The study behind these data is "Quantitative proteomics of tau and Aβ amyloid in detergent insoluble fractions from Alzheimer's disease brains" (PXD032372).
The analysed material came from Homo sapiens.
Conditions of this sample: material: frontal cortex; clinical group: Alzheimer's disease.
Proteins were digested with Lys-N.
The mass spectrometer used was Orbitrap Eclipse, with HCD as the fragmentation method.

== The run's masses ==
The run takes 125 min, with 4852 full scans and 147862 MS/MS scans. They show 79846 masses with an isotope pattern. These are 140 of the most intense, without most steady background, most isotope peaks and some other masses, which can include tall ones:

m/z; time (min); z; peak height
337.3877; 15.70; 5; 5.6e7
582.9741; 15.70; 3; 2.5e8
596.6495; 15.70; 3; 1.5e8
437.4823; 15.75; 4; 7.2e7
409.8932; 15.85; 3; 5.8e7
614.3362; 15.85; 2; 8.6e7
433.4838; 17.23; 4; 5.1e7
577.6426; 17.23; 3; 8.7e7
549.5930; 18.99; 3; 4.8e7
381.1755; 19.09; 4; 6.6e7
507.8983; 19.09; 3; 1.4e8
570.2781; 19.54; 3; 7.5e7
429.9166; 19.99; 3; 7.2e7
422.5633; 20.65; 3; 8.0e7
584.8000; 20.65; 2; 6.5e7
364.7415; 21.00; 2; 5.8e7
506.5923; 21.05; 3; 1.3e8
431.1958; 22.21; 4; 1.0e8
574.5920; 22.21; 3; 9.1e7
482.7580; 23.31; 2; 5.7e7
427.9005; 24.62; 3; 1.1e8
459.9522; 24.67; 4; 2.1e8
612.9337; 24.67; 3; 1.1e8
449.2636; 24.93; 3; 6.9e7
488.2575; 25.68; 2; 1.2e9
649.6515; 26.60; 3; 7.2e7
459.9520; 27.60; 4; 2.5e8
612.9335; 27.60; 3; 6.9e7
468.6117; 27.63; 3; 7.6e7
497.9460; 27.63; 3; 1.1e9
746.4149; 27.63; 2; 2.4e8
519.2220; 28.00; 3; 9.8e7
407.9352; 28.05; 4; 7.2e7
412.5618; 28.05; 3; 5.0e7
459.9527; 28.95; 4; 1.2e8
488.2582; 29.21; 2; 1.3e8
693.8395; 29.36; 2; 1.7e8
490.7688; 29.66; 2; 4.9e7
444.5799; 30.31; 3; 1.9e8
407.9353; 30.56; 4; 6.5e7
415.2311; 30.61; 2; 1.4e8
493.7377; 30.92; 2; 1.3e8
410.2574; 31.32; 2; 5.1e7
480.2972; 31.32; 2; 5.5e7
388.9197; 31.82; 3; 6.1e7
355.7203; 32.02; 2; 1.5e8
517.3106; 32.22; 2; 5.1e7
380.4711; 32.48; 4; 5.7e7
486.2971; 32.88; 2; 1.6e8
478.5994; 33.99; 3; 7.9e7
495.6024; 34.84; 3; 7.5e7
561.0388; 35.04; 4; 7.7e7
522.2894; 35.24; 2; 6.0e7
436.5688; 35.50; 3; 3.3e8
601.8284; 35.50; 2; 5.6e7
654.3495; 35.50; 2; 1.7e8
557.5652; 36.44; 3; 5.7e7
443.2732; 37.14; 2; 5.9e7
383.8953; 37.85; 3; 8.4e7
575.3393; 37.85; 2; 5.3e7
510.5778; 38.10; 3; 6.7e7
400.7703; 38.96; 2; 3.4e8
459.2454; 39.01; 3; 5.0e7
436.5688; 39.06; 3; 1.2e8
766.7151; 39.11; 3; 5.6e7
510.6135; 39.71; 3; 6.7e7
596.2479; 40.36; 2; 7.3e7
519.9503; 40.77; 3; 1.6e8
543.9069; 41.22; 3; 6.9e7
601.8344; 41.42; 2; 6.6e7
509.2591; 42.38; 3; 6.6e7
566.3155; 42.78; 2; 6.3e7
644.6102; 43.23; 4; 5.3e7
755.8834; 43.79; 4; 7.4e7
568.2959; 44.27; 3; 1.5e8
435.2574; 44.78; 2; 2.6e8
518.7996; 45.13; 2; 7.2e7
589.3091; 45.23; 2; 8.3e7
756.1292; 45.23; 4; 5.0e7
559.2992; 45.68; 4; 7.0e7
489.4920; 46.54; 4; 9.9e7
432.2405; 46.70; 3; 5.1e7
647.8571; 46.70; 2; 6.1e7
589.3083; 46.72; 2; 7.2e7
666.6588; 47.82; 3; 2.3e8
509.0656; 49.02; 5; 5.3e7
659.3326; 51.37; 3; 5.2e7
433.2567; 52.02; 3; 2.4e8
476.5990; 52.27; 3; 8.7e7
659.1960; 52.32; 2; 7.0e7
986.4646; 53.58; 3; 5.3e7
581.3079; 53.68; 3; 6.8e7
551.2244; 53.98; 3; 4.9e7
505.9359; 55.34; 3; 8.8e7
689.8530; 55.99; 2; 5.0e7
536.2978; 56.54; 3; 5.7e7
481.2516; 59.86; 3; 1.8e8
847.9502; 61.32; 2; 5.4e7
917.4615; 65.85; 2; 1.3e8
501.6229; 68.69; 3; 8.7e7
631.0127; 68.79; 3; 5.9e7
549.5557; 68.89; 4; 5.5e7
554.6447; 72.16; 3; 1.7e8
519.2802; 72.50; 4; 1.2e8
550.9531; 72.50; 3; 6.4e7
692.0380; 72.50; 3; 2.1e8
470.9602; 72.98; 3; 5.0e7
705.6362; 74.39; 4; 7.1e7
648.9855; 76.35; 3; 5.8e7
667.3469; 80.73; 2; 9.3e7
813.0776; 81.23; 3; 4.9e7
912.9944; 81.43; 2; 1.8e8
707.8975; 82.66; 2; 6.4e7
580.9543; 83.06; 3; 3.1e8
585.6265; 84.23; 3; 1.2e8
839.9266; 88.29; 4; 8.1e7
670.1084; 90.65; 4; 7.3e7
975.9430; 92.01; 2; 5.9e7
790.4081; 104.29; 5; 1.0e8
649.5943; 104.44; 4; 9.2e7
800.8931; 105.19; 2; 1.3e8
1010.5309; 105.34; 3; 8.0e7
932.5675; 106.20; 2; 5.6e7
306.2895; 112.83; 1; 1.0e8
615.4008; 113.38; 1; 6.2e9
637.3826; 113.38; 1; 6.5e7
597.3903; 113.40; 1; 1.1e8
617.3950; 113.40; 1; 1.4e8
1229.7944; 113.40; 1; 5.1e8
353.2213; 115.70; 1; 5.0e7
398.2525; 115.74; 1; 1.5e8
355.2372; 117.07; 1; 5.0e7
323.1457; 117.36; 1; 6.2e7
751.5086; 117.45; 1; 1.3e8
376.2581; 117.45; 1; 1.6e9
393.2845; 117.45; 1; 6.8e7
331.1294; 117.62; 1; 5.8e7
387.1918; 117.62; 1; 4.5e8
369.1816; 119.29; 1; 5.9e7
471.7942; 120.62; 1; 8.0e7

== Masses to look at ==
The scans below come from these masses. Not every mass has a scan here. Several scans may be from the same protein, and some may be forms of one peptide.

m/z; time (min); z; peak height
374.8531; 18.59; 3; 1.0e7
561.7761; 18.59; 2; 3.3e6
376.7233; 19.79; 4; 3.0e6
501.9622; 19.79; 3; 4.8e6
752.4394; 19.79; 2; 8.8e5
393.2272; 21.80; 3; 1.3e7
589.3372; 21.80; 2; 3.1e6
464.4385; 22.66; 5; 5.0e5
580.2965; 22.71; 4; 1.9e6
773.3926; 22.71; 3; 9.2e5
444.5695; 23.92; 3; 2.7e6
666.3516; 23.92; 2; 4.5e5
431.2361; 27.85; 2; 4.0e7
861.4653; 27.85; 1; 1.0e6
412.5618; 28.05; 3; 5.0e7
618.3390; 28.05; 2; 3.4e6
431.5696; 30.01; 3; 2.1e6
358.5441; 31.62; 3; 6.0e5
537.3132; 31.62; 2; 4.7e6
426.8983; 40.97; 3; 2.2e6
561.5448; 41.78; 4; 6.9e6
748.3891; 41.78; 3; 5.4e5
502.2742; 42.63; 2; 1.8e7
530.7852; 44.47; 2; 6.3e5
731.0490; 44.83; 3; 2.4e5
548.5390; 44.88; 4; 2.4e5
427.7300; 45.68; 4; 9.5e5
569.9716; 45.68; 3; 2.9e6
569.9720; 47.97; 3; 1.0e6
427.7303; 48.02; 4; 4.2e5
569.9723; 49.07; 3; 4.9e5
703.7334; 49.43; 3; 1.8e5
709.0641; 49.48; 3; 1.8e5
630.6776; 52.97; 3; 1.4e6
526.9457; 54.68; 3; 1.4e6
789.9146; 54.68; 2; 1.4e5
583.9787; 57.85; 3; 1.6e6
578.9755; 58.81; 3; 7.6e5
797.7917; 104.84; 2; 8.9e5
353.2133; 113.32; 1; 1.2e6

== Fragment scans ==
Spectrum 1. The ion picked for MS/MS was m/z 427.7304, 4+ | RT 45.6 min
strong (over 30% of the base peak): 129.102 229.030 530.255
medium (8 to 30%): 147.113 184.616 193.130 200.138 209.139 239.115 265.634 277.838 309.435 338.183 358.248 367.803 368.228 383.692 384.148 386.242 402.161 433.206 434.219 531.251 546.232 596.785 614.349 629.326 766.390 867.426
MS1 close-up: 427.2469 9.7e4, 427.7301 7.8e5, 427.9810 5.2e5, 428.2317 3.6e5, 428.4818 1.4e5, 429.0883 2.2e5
Peptide call: KIGSLDNITHVPGGGN(deam)K, probability 95%
Fragment ions: 129.102 -> y1-H2O, 147.113 -> y1, 184.616 -> b4-H2O^2+, 239.115 -> TH internal, 265.634 -> y6^2+, 338.183 -> THV internal, 368.228 -> b4-H2O, 383.692 -> y8^2+, 384.148 -> PGGGN(deam) internal, 386.242 -> b4, 433.206 -> y5, 434.219 -> y9^2+, 530.255 -> y6, 596.785 -> y12-NH3^2+, 614.349 -> b6, 629.326 -> y7, 766.390 -> y8, 867.426 -> y9

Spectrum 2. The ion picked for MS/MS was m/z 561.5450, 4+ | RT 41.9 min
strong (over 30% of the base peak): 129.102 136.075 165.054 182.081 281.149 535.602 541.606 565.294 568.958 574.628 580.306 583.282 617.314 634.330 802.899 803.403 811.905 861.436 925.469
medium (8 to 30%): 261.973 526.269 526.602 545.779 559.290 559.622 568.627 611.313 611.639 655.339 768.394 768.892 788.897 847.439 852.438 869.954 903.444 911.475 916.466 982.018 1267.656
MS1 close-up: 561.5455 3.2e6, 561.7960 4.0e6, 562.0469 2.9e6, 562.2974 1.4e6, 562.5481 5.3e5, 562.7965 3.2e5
Peptide call: KC(cam)GSKDNIKHVPGGGSVQIVY, probability 90%
Fragment ions: 136.075 -> Y immonium, 182.081 -> y1, 281.149 -> y2, 541.606 -> b16^3+, 574.628 -> b17^3+, 617.314 -> b18^3+, 634.330 -> b11^2+, 768.394 -> b15^2+, 768.892 -> b15^2+ isotope, 802.899 -> b16-H2O^2+, 803.403 -> b16-H2O^2+ isotope, 811.905 -> b16^2+, 852.438 -> b17-H2O^2+, 861.436 -> b17^2+, 916.466 -> b18-H2O^2+, 925.469 -> b18^2+, 982.018 -> b19^2+, 1267.656 -> b11

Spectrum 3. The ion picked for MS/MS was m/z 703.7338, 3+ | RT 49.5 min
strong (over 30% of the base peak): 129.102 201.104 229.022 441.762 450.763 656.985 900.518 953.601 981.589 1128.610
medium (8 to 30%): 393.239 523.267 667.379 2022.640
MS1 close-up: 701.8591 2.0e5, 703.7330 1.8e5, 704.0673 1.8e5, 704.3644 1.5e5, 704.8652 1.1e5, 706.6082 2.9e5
Peptide call: KSRLQTAPVPMPDLKNVKS, probability 60%
Fragment ions: 393.239 -> b7^2+, 441.762 -> b8^2+, 450.763 -> y8^2+, 667.379 -> PDLKNV internal, 900.518 -> y8, 981.589 -> b9, 1128.610 -> y10

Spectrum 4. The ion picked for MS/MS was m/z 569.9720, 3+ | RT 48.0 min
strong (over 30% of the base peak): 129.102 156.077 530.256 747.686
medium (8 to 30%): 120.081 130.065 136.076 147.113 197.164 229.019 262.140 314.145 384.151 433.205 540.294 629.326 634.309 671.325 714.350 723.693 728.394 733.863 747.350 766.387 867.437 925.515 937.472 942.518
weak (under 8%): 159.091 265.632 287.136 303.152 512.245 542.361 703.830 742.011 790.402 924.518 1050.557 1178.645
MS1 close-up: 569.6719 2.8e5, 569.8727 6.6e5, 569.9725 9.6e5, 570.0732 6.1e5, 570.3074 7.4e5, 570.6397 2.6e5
Same neutral mass as scan 1, in a different charge state, but 2 min later. The peaks in common include scan 1's y1, y5, y6, y6^2+, y7, y8 and y9.
Peptide call: KIGSLDNITHVPGGGN(deam)K, probability 98%
Fragment ions: 129.102 -> y1-H2O, 147.113 -> y1, 262.140 -> y2, 265.632 -> y6^2+, 384.151 -> PGGGN(deam) internal, 433.205 -> y5, 530.256 -> y6, 540.294 -> b10^2+, 629.326 -> y7, 728.394 -> b7, 733.863 -> y15^2+, 766.387 -> y8, 790.402 -> y16^2+, 867.437 -> y9, 924.518 -> b9-H2O, 942.518 -> b9, 1178.645 -> b11

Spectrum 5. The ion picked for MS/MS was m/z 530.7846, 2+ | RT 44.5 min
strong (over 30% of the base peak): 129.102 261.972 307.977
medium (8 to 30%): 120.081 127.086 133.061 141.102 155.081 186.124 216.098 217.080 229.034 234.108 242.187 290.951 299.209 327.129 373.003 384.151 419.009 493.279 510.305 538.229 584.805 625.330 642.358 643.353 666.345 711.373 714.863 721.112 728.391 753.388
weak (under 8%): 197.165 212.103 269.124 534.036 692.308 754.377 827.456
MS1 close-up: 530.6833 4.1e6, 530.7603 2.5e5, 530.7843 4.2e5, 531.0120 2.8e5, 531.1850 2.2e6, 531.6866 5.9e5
Peptide call: KLD(cam)LSNVQS, probability 20% / (cam)-KLDLSNVQS, probability 10% / K(cam)LDLSNVQS, probability 10%
Fragment ions (best match): 216.098 -> y2-H2O, 217.080 -> y2-NH3, 234.108 -> y2, 242.187 -> b2, 711.373 -> b6-NH3, 728.391 -> b6, 827.456 -> b7

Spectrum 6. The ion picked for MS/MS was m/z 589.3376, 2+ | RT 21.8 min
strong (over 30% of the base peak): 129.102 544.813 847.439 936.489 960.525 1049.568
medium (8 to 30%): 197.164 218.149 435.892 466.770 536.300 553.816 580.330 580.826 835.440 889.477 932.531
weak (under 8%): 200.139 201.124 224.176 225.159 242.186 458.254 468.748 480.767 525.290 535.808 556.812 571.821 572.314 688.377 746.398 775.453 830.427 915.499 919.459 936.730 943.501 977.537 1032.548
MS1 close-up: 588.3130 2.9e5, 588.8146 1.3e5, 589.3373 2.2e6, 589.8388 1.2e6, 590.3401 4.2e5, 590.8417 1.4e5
Peptide call: KLTFRENAKA, probability 99%
Fragment ions: 200.139 -> y2-H2O, 201.124 -> y2-NH3, 218.149 -> y2, 224.176 -> b2-H2O, 225.159 -> b2-NH3, 242.186 -> b2, 468.748 -> y8^2+, 480.767 -> b8^2+, 525.290 -> y9^2+, 535.808 -> b9-H2O^2+, 536.300 -> b9-NH3^2+, 544.813 -> b9^2+, 580.330 -> precursor-H2O^2+, 580.826 -> precursor-NH3^2+, 688.377 -> y6, 775.453 -> b6, 835.440 -> y7, 919.459 -> y8-NH3, 932.531 -> a8, 936.489 -> y8, 943.501 -> b8-NH3, 960.525 -> b8, 1032.548 -> y9-NH3, 1049.568 -> y9

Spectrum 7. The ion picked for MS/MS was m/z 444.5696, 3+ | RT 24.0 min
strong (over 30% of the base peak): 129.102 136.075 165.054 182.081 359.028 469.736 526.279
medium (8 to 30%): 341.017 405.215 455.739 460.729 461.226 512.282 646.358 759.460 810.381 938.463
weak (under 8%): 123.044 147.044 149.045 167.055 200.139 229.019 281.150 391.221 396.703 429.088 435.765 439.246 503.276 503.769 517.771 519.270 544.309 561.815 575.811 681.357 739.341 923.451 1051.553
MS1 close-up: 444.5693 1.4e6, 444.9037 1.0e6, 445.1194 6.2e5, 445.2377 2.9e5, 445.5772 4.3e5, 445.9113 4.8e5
Peptide call: KAKTDHGAEIVY, probability 99%
Fragment ions: 136.075 -> Y immonium, 182.081 -> y1, 200.139 -> b2, 281.150 -> y2, 396.703 -> b8-NH3^2+, 405.215 -> b8^2+, 460.729 -> b9-H2O^2+, 461.226 -> b9-NH3^2+, 469.736 -> b9^2+, 517.771 -> b10-NH3^2+, 526.279 -> b10^2+, 544.309 -> b5, 575.811 -> b11^2+, 681.357 -> b6, 938.463 -> b9, 1051.553 -> b10

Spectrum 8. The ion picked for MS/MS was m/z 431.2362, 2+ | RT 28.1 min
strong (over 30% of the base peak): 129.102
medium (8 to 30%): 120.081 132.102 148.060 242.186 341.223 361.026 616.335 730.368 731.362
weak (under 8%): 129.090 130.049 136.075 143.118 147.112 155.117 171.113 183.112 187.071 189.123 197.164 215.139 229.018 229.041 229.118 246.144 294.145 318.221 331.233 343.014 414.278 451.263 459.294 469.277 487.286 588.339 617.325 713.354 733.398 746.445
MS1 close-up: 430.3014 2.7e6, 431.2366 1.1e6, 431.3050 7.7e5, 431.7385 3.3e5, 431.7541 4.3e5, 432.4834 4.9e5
Peptide call: KIGSTENL, probability 98%
Fragment ions: 132.102 -> y1, 229.118 -> y2-NH3, 242.186 -> b2, 246.144 -> y2, 459.294 -> a5, 469.277 -> b5-H2O, 487.286 -> b5, 616.335 -> b6, 713.354 -> b7-NH3, 730.368 -> b7

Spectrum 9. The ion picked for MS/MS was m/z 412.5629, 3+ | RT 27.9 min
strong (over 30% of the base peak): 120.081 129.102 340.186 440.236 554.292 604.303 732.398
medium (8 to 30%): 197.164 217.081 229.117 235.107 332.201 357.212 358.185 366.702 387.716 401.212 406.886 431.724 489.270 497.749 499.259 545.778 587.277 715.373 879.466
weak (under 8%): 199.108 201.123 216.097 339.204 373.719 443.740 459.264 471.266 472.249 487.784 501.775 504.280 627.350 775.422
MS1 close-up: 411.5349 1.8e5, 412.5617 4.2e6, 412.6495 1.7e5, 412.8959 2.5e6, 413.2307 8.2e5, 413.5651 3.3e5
Peptide call: KLDFKDRVQS, probability 99%
Fragment ions: 120.081 -> F immonium, 201.123 -> LD-CO internal, 216.097 -> y2-H2O, 217.081 -> y2-NH3, 229.117 -> LD internal, 339.204 -> b3-H2O, 340.186 -> b3-NH3, 357.212 -> b3, 358.185 -> y6-NH3^2+, 366.702 -> y6^2+, 406.886 -> precursor-NH3^3+, 431.724 -> y7-NH3^2+, 440.236 -> y7^2+, 443.740 -> b7-NH3^2+, 471.266 -> y4-H2O, 472.249 -> y4-NH3, 497.749 -> y8^2+, 499.259 -> DRVQ internal, 504.280 -> b4, 545.778 -> y9-NH3^2+, 554.292 -> y9^2+, 587.277 -> y5-NH3, 604.303 -> y5, 715.373 -> y6-NH3, 732.398 -> y6, 879.466 -> y7

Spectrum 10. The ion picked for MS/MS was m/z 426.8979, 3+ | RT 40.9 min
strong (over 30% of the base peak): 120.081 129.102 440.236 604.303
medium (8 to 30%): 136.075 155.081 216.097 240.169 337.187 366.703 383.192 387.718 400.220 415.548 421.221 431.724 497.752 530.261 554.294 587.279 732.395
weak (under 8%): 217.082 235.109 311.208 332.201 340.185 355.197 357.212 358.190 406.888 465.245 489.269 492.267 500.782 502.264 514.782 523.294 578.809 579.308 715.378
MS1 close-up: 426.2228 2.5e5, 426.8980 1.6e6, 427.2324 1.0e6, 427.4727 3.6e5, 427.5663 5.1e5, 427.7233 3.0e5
Against scan 9, this peptide measures about 43.00 Da heavier. The peaks in common include scan 9's y5, y6, y6^2+, y7^2+, y8^2+ and y9^2+. Moved by the same mass: scan 9's b3 to 400.220.
Peptide call: (carb)-KLDFKDRVQS, probability 80% / K(carb)LDFKDRVQS, probability 5%
Fragment ions (best match): 120.081 -> F immonium, 216.097 -> y2-H2O, 217.082 -> y2-NH3, 358.190 -> y6-NH3^2+, 366.703 -> y6^2+, 383.192 -> b3-NH3, 400.220 -> b3, 421.221 -> precursor-NH3^3+, 431.724 -> y7-NH3^2+, 440.236 -> y7^2+, 465.245 -> b7-NH3^2+, 489.269 -> y4, 497.752 -> y8^2+, 514.782 -> b8-NH3^2+, 523.294 -> b8^2+, 530.261 -> b4-NH3, 554.294 -> y9^2+, 578.809 -> b9-NH3^2+, 579.308 -> b9-NH3^2+ isotope, 587.279 -> y5-NH3, 604.303 -> y5, 715.378 -> y6-NH3, 732.395 -> y6

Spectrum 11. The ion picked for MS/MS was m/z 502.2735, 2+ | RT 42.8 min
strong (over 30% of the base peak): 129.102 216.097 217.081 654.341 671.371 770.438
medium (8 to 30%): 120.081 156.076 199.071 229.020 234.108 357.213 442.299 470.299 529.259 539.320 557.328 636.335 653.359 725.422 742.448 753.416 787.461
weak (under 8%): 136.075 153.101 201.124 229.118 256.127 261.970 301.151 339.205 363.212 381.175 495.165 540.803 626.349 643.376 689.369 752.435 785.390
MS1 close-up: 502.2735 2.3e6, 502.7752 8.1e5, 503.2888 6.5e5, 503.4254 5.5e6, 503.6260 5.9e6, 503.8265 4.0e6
Peptide call: KLDLSNVQS, probability 99%
Fragment ions: 201.124 -> LS internal, 216.097 -> y2-H2O, 217.081 -> y2-NH3, 229.118 -> LD internal, 234.108 -> y2, 301.151 -> SNV internal, 339.205 -> b3-H2O, 357.213 -> b3, 442.299 -> a4, 470.299 -> b4, 539.320 -> b5-H2O, 557.328 -> b5, 643.376 -> a6, 653.359 -> b6-H2O, 654.341 -> b6-NH3, 671.371 -> b6, 742.448 -> a7, 752.435 -> b7-H2O, 753.416 -> b7-NH3, 770.438 -> b7

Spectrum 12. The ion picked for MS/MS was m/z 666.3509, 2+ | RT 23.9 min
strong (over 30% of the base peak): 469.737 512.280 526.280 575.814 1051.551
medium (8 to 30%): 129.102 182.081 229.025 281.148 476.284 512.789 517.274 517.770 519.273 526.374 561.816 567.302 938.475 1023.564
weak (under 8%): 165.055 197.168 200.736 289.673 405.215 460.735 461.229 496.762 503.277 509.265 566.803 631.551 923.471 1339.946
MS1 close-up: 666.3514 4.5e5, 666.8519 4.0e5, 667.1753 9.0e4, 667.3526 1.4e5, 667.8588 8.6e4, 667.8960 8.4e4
Same neutral mass as scan 7, at another charge and at about the same time. The peaks in common include that scan's b8^2+, b9, b9^2+, b10, b10^2+, b11^2+, y1 and y2.
Peptide call: KAKTDHGAEIVY, probability 90%
Fragment ions: 182.081 -> y1, 281.148 -> y2, 405.215 -> b8^2+, 460.735 -> b9-H2O^2+, 461.229 -> b9-NH3^2+, 469.737 -> b9^2+, 517.274 -> b10-H2O^2+, 517.770 -> b10-NH3^2+, 526.280 -> b10^2+, 566.803 -> b11-H2O^2+, 567.302 -> b11-NH3^2+, 575.814 -> b11^2+, 938.475 -> b9, 1023.564 -> a10, 1051.551 -> b10

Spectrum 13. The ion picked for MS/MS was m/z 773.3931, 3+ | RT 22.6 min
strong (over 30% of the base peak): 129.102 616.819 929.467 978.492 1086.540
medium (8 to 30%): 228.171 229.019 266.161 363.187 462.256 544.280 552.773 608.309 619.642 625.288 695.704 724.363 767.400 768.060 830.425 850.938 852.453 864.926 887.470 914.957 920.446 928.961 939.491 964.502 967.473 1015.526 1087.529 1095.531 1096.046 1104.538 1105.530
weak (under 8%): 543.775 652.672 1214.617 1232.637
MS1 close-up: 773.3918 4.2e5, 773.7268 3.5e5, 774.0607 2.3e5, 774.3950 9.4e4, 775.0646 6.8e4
Peptide call: KC(cam)GSLGNIHHKPGGGQVEVKSE, probability 90%
Fragment ions: 228.171 -> VK internal, 266.161 -> HK internal, 363.187 -> y3, 462.256 -> y4, 543.775 -> y11^2+, 544.280 -> y11^2+ isotope, 552.773 -> b10^2+, 608.309 -> b11-NH3^2+, 616.819 -> b11^2+, 830.425 -> b8, 920.446 -> b18-NH3^2+, 928.961 -> b18^2+, 929.467 -> b18^2+ isotope, 967.473 -> b9, 978.492 -> b19^2+, 1015.526 -> y20^2+, 1086.540 -> y11, 1095.531 -> y21^2+, 1104.538 -> b10, 1232.637 -> b11

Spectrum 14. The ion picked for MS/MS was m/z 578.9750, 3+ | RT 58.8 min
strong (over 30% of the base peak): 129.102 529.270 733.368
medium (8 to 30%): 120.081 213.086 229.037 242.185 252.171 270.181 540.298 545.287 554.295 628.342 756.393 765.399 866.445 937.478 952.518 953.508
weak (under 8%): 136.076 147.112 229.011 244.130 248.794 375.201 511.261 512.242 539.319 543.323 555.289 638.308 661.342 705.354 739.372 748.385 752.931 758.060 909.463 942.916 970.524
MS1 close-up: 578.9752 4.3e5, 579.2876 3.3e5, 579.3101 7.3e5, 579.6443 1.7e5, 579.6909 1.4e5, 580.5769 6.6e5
Peptide call: (fo)-KIGSLDNITHVPGGGNK, probability 75%
Fragment ions: 129.102 -> a1, 147.112 -> y1, 242.185 -> a2, 244.130 -> y2-NH3, 252.171 -> b2-H2O, 270.181 -> b2, 375.201 -> y4, 512.242 -> y6-NH3, 529.270 -> y6, 545.287 -> b10-H2O^2+, 554.295 -> b10^2+, 628.342 -> y7, 661.342 -> y13^2+, 733.368 -> y15^2+, 739.372 -> b7-NH3, 748.385 -> y8-NH3, 756.393 -> b7, 765.399 -> y8, 866.445 -> y9, 952.518 -> b9-H2O, 953.508 -> b9-NH3, 970.524 -> b9

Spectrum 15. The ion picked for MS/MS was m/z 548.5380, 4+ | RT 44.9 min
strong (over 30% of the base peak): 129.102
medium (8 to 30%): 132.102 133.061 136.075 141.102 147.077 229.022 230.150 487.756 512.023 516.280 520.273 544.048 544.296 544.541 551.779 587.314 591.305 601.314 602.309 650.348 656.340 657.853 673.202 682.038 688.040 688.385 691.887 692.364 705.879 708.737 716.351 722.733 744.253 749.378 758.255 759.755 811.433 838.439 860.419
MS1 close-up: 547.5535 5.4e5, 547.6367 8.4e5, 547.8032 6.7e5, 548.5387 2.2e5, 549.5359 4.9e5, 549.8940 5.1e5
Peptide call: KQTKPEFDQVLQGTAASTKN, probability 90%
Fragment ions: 133.061 -> y1, 487.756 -> b8^2+, 520.273 -> y5, 551.779 -> b9^2+, 591.305 -> y6, 601.314 -> b10^2+, 657.853 -> b11^2+, 692.364 -> y7, 749.378 -> y8, 860.419 -> y9-NH3

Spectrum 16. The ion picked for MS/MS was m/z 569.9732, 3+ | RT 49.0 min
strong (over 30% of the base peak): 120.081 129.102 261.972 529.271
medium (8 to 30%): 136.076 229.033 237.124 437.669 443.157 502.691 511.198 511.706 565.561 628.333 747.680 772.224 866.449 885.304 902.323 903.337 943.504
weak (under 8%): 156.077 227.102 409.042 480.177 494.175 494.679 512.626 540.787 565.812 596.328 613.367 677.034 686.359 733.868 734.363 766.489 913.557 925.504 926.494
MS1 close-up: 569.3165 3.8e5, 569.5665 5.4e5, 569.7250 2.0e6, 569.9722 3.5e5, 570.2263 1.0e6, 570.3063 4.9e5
Peptide call: KIGSLDN(deam)ITHVPGGGNK, probability 80%
Fragment ions: 129.102 -> y1-H2O, 529.271 -> y6, 540.787 -> b10^2+, 628.333 -> y7, 733.868 -> y15^2+, 734.363 -> y15^2+ isotope, 866.449 -> y9, 925.504 -> b9-H2O, 926.494 -> b9-NH3, 943.504 -> b9

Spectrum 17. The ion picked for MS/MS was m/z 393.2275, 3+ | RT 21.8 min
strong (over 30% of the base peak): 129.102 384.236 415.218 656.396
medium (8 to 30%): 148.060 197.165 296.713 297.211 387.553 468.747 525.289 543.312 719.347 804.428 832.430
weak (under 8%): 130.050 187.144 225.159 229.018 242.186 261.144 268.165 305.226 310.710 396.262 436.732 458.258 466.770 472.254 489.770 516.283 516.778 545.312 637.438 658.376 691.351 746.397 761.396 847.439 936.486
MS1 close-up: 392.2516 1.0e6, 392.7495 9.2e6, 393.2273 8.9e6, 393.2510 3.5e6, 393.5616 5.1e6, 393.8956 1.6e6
The same neutral mass as scan 6, in a different charge state and at about the same time. Shared peaks include that scan's b2, y8, y8^2+ and y9^2+.
Peptide call: KLTFRENAKA, probability 60%
Fragment ions: 225.159 -> b2-NH3, 242.186 -> b2, 387.553 -> precursor-NH3^3+, 436.732 -> b7-NH3^2+, 468.747 -> y8^2+, 472.254 -> b8-NH3^2+, 516.283 -> y9-H2O^2+, 516.778 -> y9-NH3^2+, 525.289 -> y9^2+, 936.486 -> y8
Likely also present: KLKPGLE (2+, m/z 392.75): 148.060 -> y1, 261.144 -> y2, 415.218 -> y4, 543.312 -> y5, 637.438 -> b6, 656.396 -> y6

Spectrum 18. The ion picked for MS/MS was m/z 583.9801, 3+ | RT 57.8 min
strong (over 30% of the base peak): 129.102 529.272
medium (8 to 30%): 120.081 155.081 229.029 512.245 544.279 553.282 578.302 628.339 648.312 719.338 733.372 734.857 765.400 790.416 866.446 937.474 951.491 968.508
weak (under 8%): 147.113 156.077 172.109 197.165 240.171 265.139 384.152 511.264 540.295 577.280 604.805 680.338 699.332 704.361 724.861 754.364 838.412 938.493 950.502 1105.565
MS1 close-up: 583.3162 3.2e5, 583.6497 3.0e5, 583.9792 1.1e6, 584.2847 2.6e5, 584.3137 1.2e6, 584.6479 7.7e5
Peptide call: (carb)-KIGSLDNITHVPGGGNK, probability 85%
Fragment ions: 129.102 -> y1-H2O, 147.113 -> y1, 155.081 -> PG internal, 172.109 -> b1, 265.139 -> y6^2+, 512.245 -> y6-NH3, 529.272 -> y6, 553.282 -> b10-NH3^2+, 578.302 -> precursor-NH3^3+, 604.805 -> y12^2+, 628.339 -> y7, 724.861 -> y15-NH3^2+, 733.372 -> y15^2+, 765.400 -> y8, 866.446 -> y9, 968.508 -> b9-NH3, 1105.565 -> b10-NH3

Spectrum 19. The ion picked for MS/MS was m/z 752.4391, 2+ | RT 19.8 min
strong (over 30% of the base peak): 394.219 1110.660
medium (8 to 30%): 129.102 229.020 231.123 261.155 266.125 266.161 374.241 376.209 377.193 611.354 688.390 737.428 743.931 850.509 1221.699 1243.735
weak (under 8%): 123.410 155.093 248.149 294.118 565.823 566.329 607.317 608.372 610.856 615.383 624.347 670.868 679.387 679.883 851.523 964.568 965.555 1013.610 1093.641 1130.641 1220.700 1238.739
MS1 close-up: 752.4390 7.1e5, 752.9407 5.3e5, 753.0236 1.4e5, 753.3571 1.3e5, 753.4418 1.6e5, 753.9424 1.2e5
Peptide call: KHQPGGGKVQIINK, probability 99%
Fragment ions: 129.102 -> y1-H2O, 248.149 -> b2-H2O, 261.155 -> y2, 266.125 -> HQ internal, 266.161 -> b2, 374.241 -> y3, 376.209 -> b3-H2O, 377.193 -> b3-NH3, 394.219 -> b3, 565.823 -> b11^2+, 566.329 -> b11^2+ isotope, 611.354 -> y12-NH3^2+, 615.383 -> y5, 670.868 -> b13-NH3^2+, 679.387 -> b13^2+, 679.883 -> y13-NH3^2+, 688.390 -> y13^2+, 743.931 -> precursor-NH3^2+, 1013.610 -> y10, 1093.641 -> y11-NH3, 1110.660 -> y11, 1130.641 -> b11, 1221.699 -> y12-NH3, 1243.735 -> b12

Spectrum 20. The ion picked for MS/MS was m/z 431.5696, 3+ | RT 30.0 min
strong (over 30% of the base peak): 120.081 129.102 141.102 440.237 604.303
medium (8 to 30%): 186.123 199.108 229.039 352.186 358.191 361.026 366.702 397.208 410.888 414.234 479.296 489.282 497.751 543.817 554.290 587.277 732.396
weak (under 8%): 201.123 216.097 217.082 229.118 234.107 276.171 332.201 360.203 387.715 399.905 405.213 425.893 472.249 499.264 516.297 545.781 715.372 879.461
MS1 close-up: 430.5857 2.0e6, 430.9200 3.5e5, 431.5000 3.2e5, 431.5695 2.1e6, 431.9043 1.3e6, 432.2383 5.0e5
Against scan 9, this peptide measures about 57.02 Da heavier. Shared peaks include scan 9's y5, y6, y6^2+, y7, y7^2+, y8^2+ and y9^2+. Shifted by that mass: scan 9's b3 to 414.234.
Peptide call: (cam)-KLDFKDRVQS, probability 80% / K(cam)LDFKDRVQS, probability 10%
Fragment ions (best match): 120.081 -> F immonium, 141.102 -> b2-H2O^2+, 186.123 -> b1, 199.108 -> b3-NH3^2+, 201.123 -> LD-CO internal, 216.097 -> y2-H2O, 217.082 -> y2-NH3, 229.118 -> LD internal, 234.107 -> y2, 276.171 -> FK internal, 358.191 -> y6-NH3^2+, 366.702 -> y6^2+, 397.208 -> b3-NH3, 414.234 -> b3, 425.893 -> precursor-NH3^3+, 440.237 -> y7^2+, 472.249 -> y4-NH3, 489.282 -> y4, 497.751 -> y8^2+, 499.264 -> DRVQ internal, 545.781 -> y9-NH3^2+, 554.290 -> y9^2+, 587.277 -> y5-NH3, 604.303 -> y5, 715.372 -> y6-NH3, 732.396 -> y6, 879.461 -> y7

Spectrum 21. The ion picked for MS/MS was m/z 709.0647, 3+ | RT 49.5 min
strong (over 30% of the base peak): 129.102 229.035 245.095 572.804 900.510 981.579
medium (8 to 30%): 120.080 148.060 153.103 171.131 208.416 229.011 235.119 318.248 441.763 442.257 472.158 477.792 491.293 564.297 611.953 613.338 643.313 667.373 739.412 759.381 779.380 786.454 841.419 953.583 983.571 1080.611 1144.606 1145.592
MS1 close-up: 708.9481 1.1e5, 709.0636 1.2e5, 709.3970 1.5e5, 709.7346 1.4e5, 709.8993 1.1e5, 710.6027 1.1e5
Peptide call: KSRLQTAPVPM(ox)PDLKNVKS, probability 60%
Fragment ions: 441.763 -> b8^2+, 491.293 -> b9^2+, 564.297 -> y10-NH3^2+, 572.804 -> y10^2+, 613.338 -> b11^2+, 667.373 -> PDLKNV internal, 900.510 -> y8, 953.583 -> a9, 981.579 -> b9, 1144.606 -> y10

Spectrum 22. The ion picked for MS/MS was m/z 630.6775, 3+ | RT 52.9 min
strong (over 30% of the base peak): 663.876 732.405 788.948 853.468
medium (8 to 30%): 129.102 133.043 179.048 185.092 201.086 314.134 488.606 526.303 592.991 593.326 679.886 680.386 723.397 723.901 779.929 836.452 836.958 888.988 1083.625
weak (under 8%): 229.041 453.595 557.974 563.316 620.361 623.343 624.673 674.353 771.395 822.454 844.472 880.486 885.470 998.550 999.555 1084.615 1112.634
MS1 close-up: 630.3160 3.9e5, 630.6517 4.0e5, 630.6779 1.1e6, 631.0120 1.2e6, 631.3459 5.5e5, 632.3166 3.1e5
Peptide call: (ac)-AAEIHSRPQSSRPVLLS, probability 99%
Fragment ions: 185.092 -> b2, 201.086 -> AE internal, 314.134 -> b3, 526.303 -> y14^3+, 592.991 -> y16^3+, 593.326 -> y16^3+ isotope, 620.361 -> y11^2+, 624.673 -> precursor-H2O^3+, 663.876 -> y12^2+, 723.397 -> y13-H2O^2+, 723.901 -> y13-H2O^2+ isotope, 732.405 -> y13^2+, 771.395 -> b14-NH3^2+, 788.948 -> y14^2+, 836.452 -> b15^2+, 836.958 -> b15^2+ isotope, 853.468 -> y15^2+, 888.988 -> y16^2+

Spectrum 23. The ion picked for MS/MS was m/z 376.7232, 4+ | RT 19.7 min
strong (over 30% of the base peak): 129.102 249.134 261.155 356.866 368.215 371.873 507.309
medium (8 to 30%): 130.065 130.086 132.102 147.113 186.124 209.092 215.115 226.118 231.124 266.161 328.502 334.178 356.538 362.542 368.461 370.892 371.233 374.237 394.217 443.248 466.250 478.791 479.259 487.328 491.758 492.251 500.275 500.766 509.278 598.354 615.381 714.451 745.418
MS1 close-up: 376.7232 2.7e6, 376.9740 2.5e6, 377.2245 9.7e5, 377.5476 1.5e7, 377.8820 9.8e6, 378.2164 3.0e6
The same neutral mass as scan 19, at another charge and at about the same time. Recurring here: scan 19's b2, b3, y2, y3 and y5.
Peptide call: KHQPGGGKVQIINK, probability 99%
Fragment ions: 129.102 -> y1-H2O, 130.086 -> y1-NH3, 147.113 -> y1, 249.134 -> b2-NH3, 261.155 -> y2, 266.161 -> b2, 370.892 -> y11^3+, 374.237 -> y3, 394.217 -> b3, 487.328 -> y4, 500.275 -> b10-H2O^2+, 500.766 -> b10-NH3^2+, 507.309 -> y10^2+, 509.278 -> b10^2+, 598.354 -> y5-NH3, 615.381 -> y5, 714.451 -> y6

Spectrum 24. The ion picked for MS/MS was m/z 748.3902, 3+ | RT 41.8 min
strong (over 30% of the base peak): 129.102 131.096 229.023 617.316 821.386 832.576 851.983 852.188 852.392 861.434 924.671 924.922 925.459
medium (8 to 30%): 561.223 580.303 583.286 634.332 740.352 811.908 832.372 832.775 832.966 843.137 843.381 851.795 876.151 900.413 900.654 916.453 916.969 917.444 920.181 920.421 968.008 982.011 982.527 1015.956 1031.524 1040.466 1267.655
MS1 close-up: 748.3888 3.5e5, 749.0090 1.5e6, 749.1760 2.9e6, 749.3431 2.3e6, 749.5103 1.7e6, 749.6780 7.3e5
Same neutral mass as scan 2, at another charge and at about the same time. The peaks in common include scan 2's b11, b11^2+, b16^2+, b17^2+, b18^2+ and b19^2+.
Peptide call: KC(cam)GSKDNIKHVPGGGSVQIVY, probability 90%
Fragment ions: 634.332 -> b11^2+, 811.908 -> b16^2+, 861.434 -> b17^2+, 916.453 -> b18-H2O^2+, 916.969 -> b18-NH3^2+, 925.459 -> b18^2+, 982.011 -> b19^2+, 1031.524 -> b9, 1267.655 -> b11

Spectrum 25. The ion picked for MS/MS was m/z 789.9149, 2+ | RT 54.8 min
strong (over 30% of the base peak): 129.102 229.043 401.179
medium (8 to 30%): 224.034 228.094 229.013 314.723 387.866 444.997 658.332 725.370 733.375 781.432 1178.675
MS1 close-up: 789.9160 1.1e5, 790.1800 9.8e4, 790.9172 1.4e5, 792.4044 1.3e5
Peptide call: KIGSLDNITHVPGGGN, probability 60%
Fragment ions: 401.179 -> y5, 1178.675 -> b11

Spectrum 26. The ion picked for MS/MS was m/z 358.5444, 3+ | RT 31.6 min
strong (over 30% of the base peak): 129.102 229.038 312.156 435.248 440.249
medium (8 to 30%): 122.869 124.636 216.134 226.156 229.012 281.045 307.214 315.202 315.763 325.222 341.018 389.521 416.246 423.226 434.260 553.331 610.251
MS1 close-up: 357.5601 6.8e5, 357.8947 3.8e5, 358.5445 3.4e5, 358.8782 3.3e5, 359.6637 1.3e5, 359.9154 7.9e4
Peptide call: KPVDLSKVTS, probability 99%
Fragment ions: 226.156 -> b2, 307.214 -> b3-H2O, 312.156 -> PVD internal, 315.202 -> SKV internal, 325.222 -> b3, 416.246 -> y4-H2O, 423.226 -> b4-NH3, 434.260 -> y4, 440.249 -> b4, 553.331 -> b5

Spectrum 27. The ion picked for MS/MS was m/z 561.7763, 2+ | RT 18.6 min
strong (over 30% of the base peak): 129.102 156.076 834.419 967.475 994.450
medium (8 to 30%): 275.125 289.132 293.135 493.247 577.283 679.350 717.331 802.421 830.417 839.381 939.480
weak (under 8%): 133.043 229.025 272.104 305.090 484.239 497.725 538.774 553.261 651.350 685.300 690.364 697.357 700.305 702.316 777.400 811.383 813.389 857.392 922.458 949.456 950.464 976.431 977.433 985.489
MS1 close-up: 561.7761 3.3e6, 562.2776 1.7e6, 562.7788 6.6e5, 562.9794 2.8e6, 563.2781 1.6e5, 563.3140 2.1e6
Relative to scan 13, this peptide measures about 1195.62 Da lighter. Shared peaks include scan 13's b8 and b9. Moved by the same mass, divided by the ion's charge: that scan's y21^2+ to 497.725 (y9^2+ here).
Peptide call: KC(cam)GSLGNIHH, probability 99%
Fragment ions: 133.043 -> C(cam) immonium, 156.076 -> y1, 272.104 -> b2-NH3, 275.125 -> y2-H2O, 289.132 -> b2, 293.135 -> y2, 305.090 -> C(cam)GS internal, 484.239 -> b9^2+, 497.725 -> y9^2+, 553.261 -> precursor-NH3^2+, 577.283 -> y5, 690.364 -> y6, 700.305 -> b7-NH3, 717.331 -> b7, 777.400 -> y7, 802.421 -> a8, 813.389 -> b8-NH3, 830.417 -> b8, 834.419 -> y8, 939.480 -> a9, 949.456 -> b9-H2O, 967.475 -> b9, 976.431 -> y9-H2O, 994.450 -> y9

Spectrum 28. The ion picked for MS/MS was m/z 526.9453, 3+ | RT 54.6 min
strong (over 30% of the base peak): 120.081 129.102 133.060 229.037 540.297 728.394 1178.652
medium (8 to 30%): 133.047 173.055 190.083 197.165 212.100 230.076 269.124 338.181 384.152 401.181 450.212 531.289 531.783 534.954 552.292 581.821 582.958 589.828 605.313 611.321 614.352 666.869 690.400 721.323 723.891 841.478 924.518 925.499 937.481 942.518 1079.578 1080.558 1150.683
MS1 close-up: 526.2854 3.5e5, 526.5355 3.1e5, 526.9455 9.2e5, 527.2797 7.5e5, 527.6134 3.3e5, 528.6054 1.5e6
Compared with scan 4, the neutral mass is about 129.08 Da lighter. The peaks in common include that scan's b7, b9, b10^2+ and b11. Shifted by that mass: that scan's y2 to 133.060 (y1 here), y6 to 401.181 (y5 here).
Peptide call: KIGSLDNITHVPGGGN, probability 99%
Fragment ions: 133.060 -> y1, 173.055 -> y2-NH3, 190.083 -> y2, 230.076 -> y3-NH3, 269.124 -> PGGG internal, 338.181 -> THV internal, 384.152 -> y5-NH3, 401.181 -> y5, 531.289 -> b10-H2O^2+, 531.783 -> b10-NH3^2+, 540.297 -> b10^2+, 589.828 -> b11^2+, 614.352 -> b6, 666.869 -> b13^2+, 721.323 -> y8-NH3, 723.891 -> b15^2+, 728.394 -> b7, 841.478 -> b8, 924.518 -> b9-H2O, 925.499 -> b9-NH3, 942.518 -> b9, 1079.578 -> b10, 1178.652 -> b11

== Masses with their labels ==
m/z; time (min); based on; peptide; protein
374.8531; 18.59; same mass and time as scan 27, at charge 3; KC(cam)GSLGNIHH; MAPT
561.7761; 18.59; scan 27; KC(cam)GSLGNIHH; MAPT
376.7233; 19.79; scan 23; KHQPGGGKVQIINK; MAPT
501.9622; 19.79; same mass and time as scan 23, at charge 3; KHQPGGGKVQIINK; MAPT
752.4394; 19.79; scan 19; KHQPGGGKVQIINK; MAPT
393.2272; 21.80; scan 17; KLTFRENAKA (uncertain); MAPT, if the peptide is right
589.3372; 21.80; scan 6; KLTFRENAKA; MAPT
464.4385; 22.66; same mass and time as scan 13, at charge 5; KC(cam)GSLGNIHHKPGGGQVEVKSE; MAPT
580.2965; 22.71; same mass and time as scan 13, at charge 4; KC(cam)GSLGNIHHKPGGGQVEVKSE; MAPT
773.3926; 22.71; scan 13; KC(cam)GSLGNIHHKPGGGQVEVKSE; MAPT
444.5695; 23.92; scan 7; KAKTDHGAEIVY; MAPT
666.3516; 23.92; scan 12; KAKTDHGAEIVY; MAPT
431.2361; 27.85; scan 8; KIGSTENL; MAPT (or a close relative)
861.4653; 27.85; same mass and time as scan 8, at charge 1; KIGSTENL; MAPT (or a close relative)
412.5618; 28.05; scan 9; KLDFKDRVQS; MAPT
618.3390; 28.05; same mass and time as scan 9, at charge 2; KLDFKDRVQS; MAPT
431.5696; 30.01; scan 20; (cam)-KLDFKDRVQS (site uncertain); MAPT
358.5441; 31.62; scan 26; KPVDLSKVTS; MAPT
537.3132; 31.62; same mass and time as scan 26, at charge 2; KPVDLSKVTS; MAPT
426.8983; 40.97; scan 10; (carb)-KLDFKDRVQS (site uncertain); MAPT
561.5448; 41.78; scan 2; KC(cam)GSKDNIKHVPGGGSVQIVY; MAPT
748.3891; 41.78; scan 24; KC(cam)GSKDNIKHVPGGGSVQIVY; MAPT
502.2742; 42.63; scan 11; KLDLSNVQS; MAPT
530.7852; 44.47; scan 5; KLD(cam)LSNVQS (only a guess); MAPT, if the peptide is right
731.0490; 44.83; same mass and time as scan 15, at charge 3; KQTKPEFDQVLQGTAASTKN; EXOC7
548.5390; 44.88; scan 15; KQTKPEFDQVLQGTAASTKN; EXOC7
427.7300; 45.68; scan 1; KIGSLDNITHVPGGGN(deam)K; MAPT
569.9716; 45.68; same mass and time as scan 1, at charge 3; KIGSLDNITHVPGGGN(deam)K; MAPT
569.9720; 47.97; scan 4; KIGSLDNITHVPGGGN(deam)K; MAPT
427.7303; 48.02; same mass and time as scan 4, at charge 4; KIGSLDNITHVPGGGN(deam)K; MAPT
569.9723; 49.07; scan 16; KIGSLDN(deam)ITHVPGGGNK (uncertain); MAPT, if the peptide is right
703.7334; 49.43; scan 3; KSRLQTAPVPMPDLKNVKS (uncertain); MAPT, if the peptide is right
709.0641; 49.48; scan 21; KSRLQTAPVPM(ox)PDLKNVKS (uncertain); MAPT, if the peptide is right
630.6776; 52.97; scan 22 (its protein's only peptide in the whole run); (ac)-AAEIHSRPQSSRPVLLS; WDFY1 (rests on one peptide)
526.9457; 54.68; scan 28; KIGSLDNITHVPGGGN; MAPT
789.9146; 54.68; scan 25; KIGSLDNITHVPGGGN (uncertain); MAPT, if the peptide is right
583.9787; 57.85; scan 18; (carb)-KIGSLDNITHVPGGGNK; MAPT
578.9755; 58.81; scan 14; (fo)-KIGSLDNITHVPGGGNK (uncertain); MAPT, if the peptide is right
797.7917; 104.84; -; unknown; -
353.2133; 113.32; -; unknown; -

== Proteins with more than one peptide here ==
- Scans 1, 2, 4, 6, 7, 8, 9, 10, 11, 12, 13, 18, 19, 20, 23, 24, 26, 27 and 28: 12 peptides of Microtubule-associated protein tau (MAPT, P10636). These scans cover residues 576-686 and 692-711 of its 758 residues. 1 of the peptides could also come from a close relative. Scans 3, 5, 14, 16, 17, 21 and 25 may belong here too.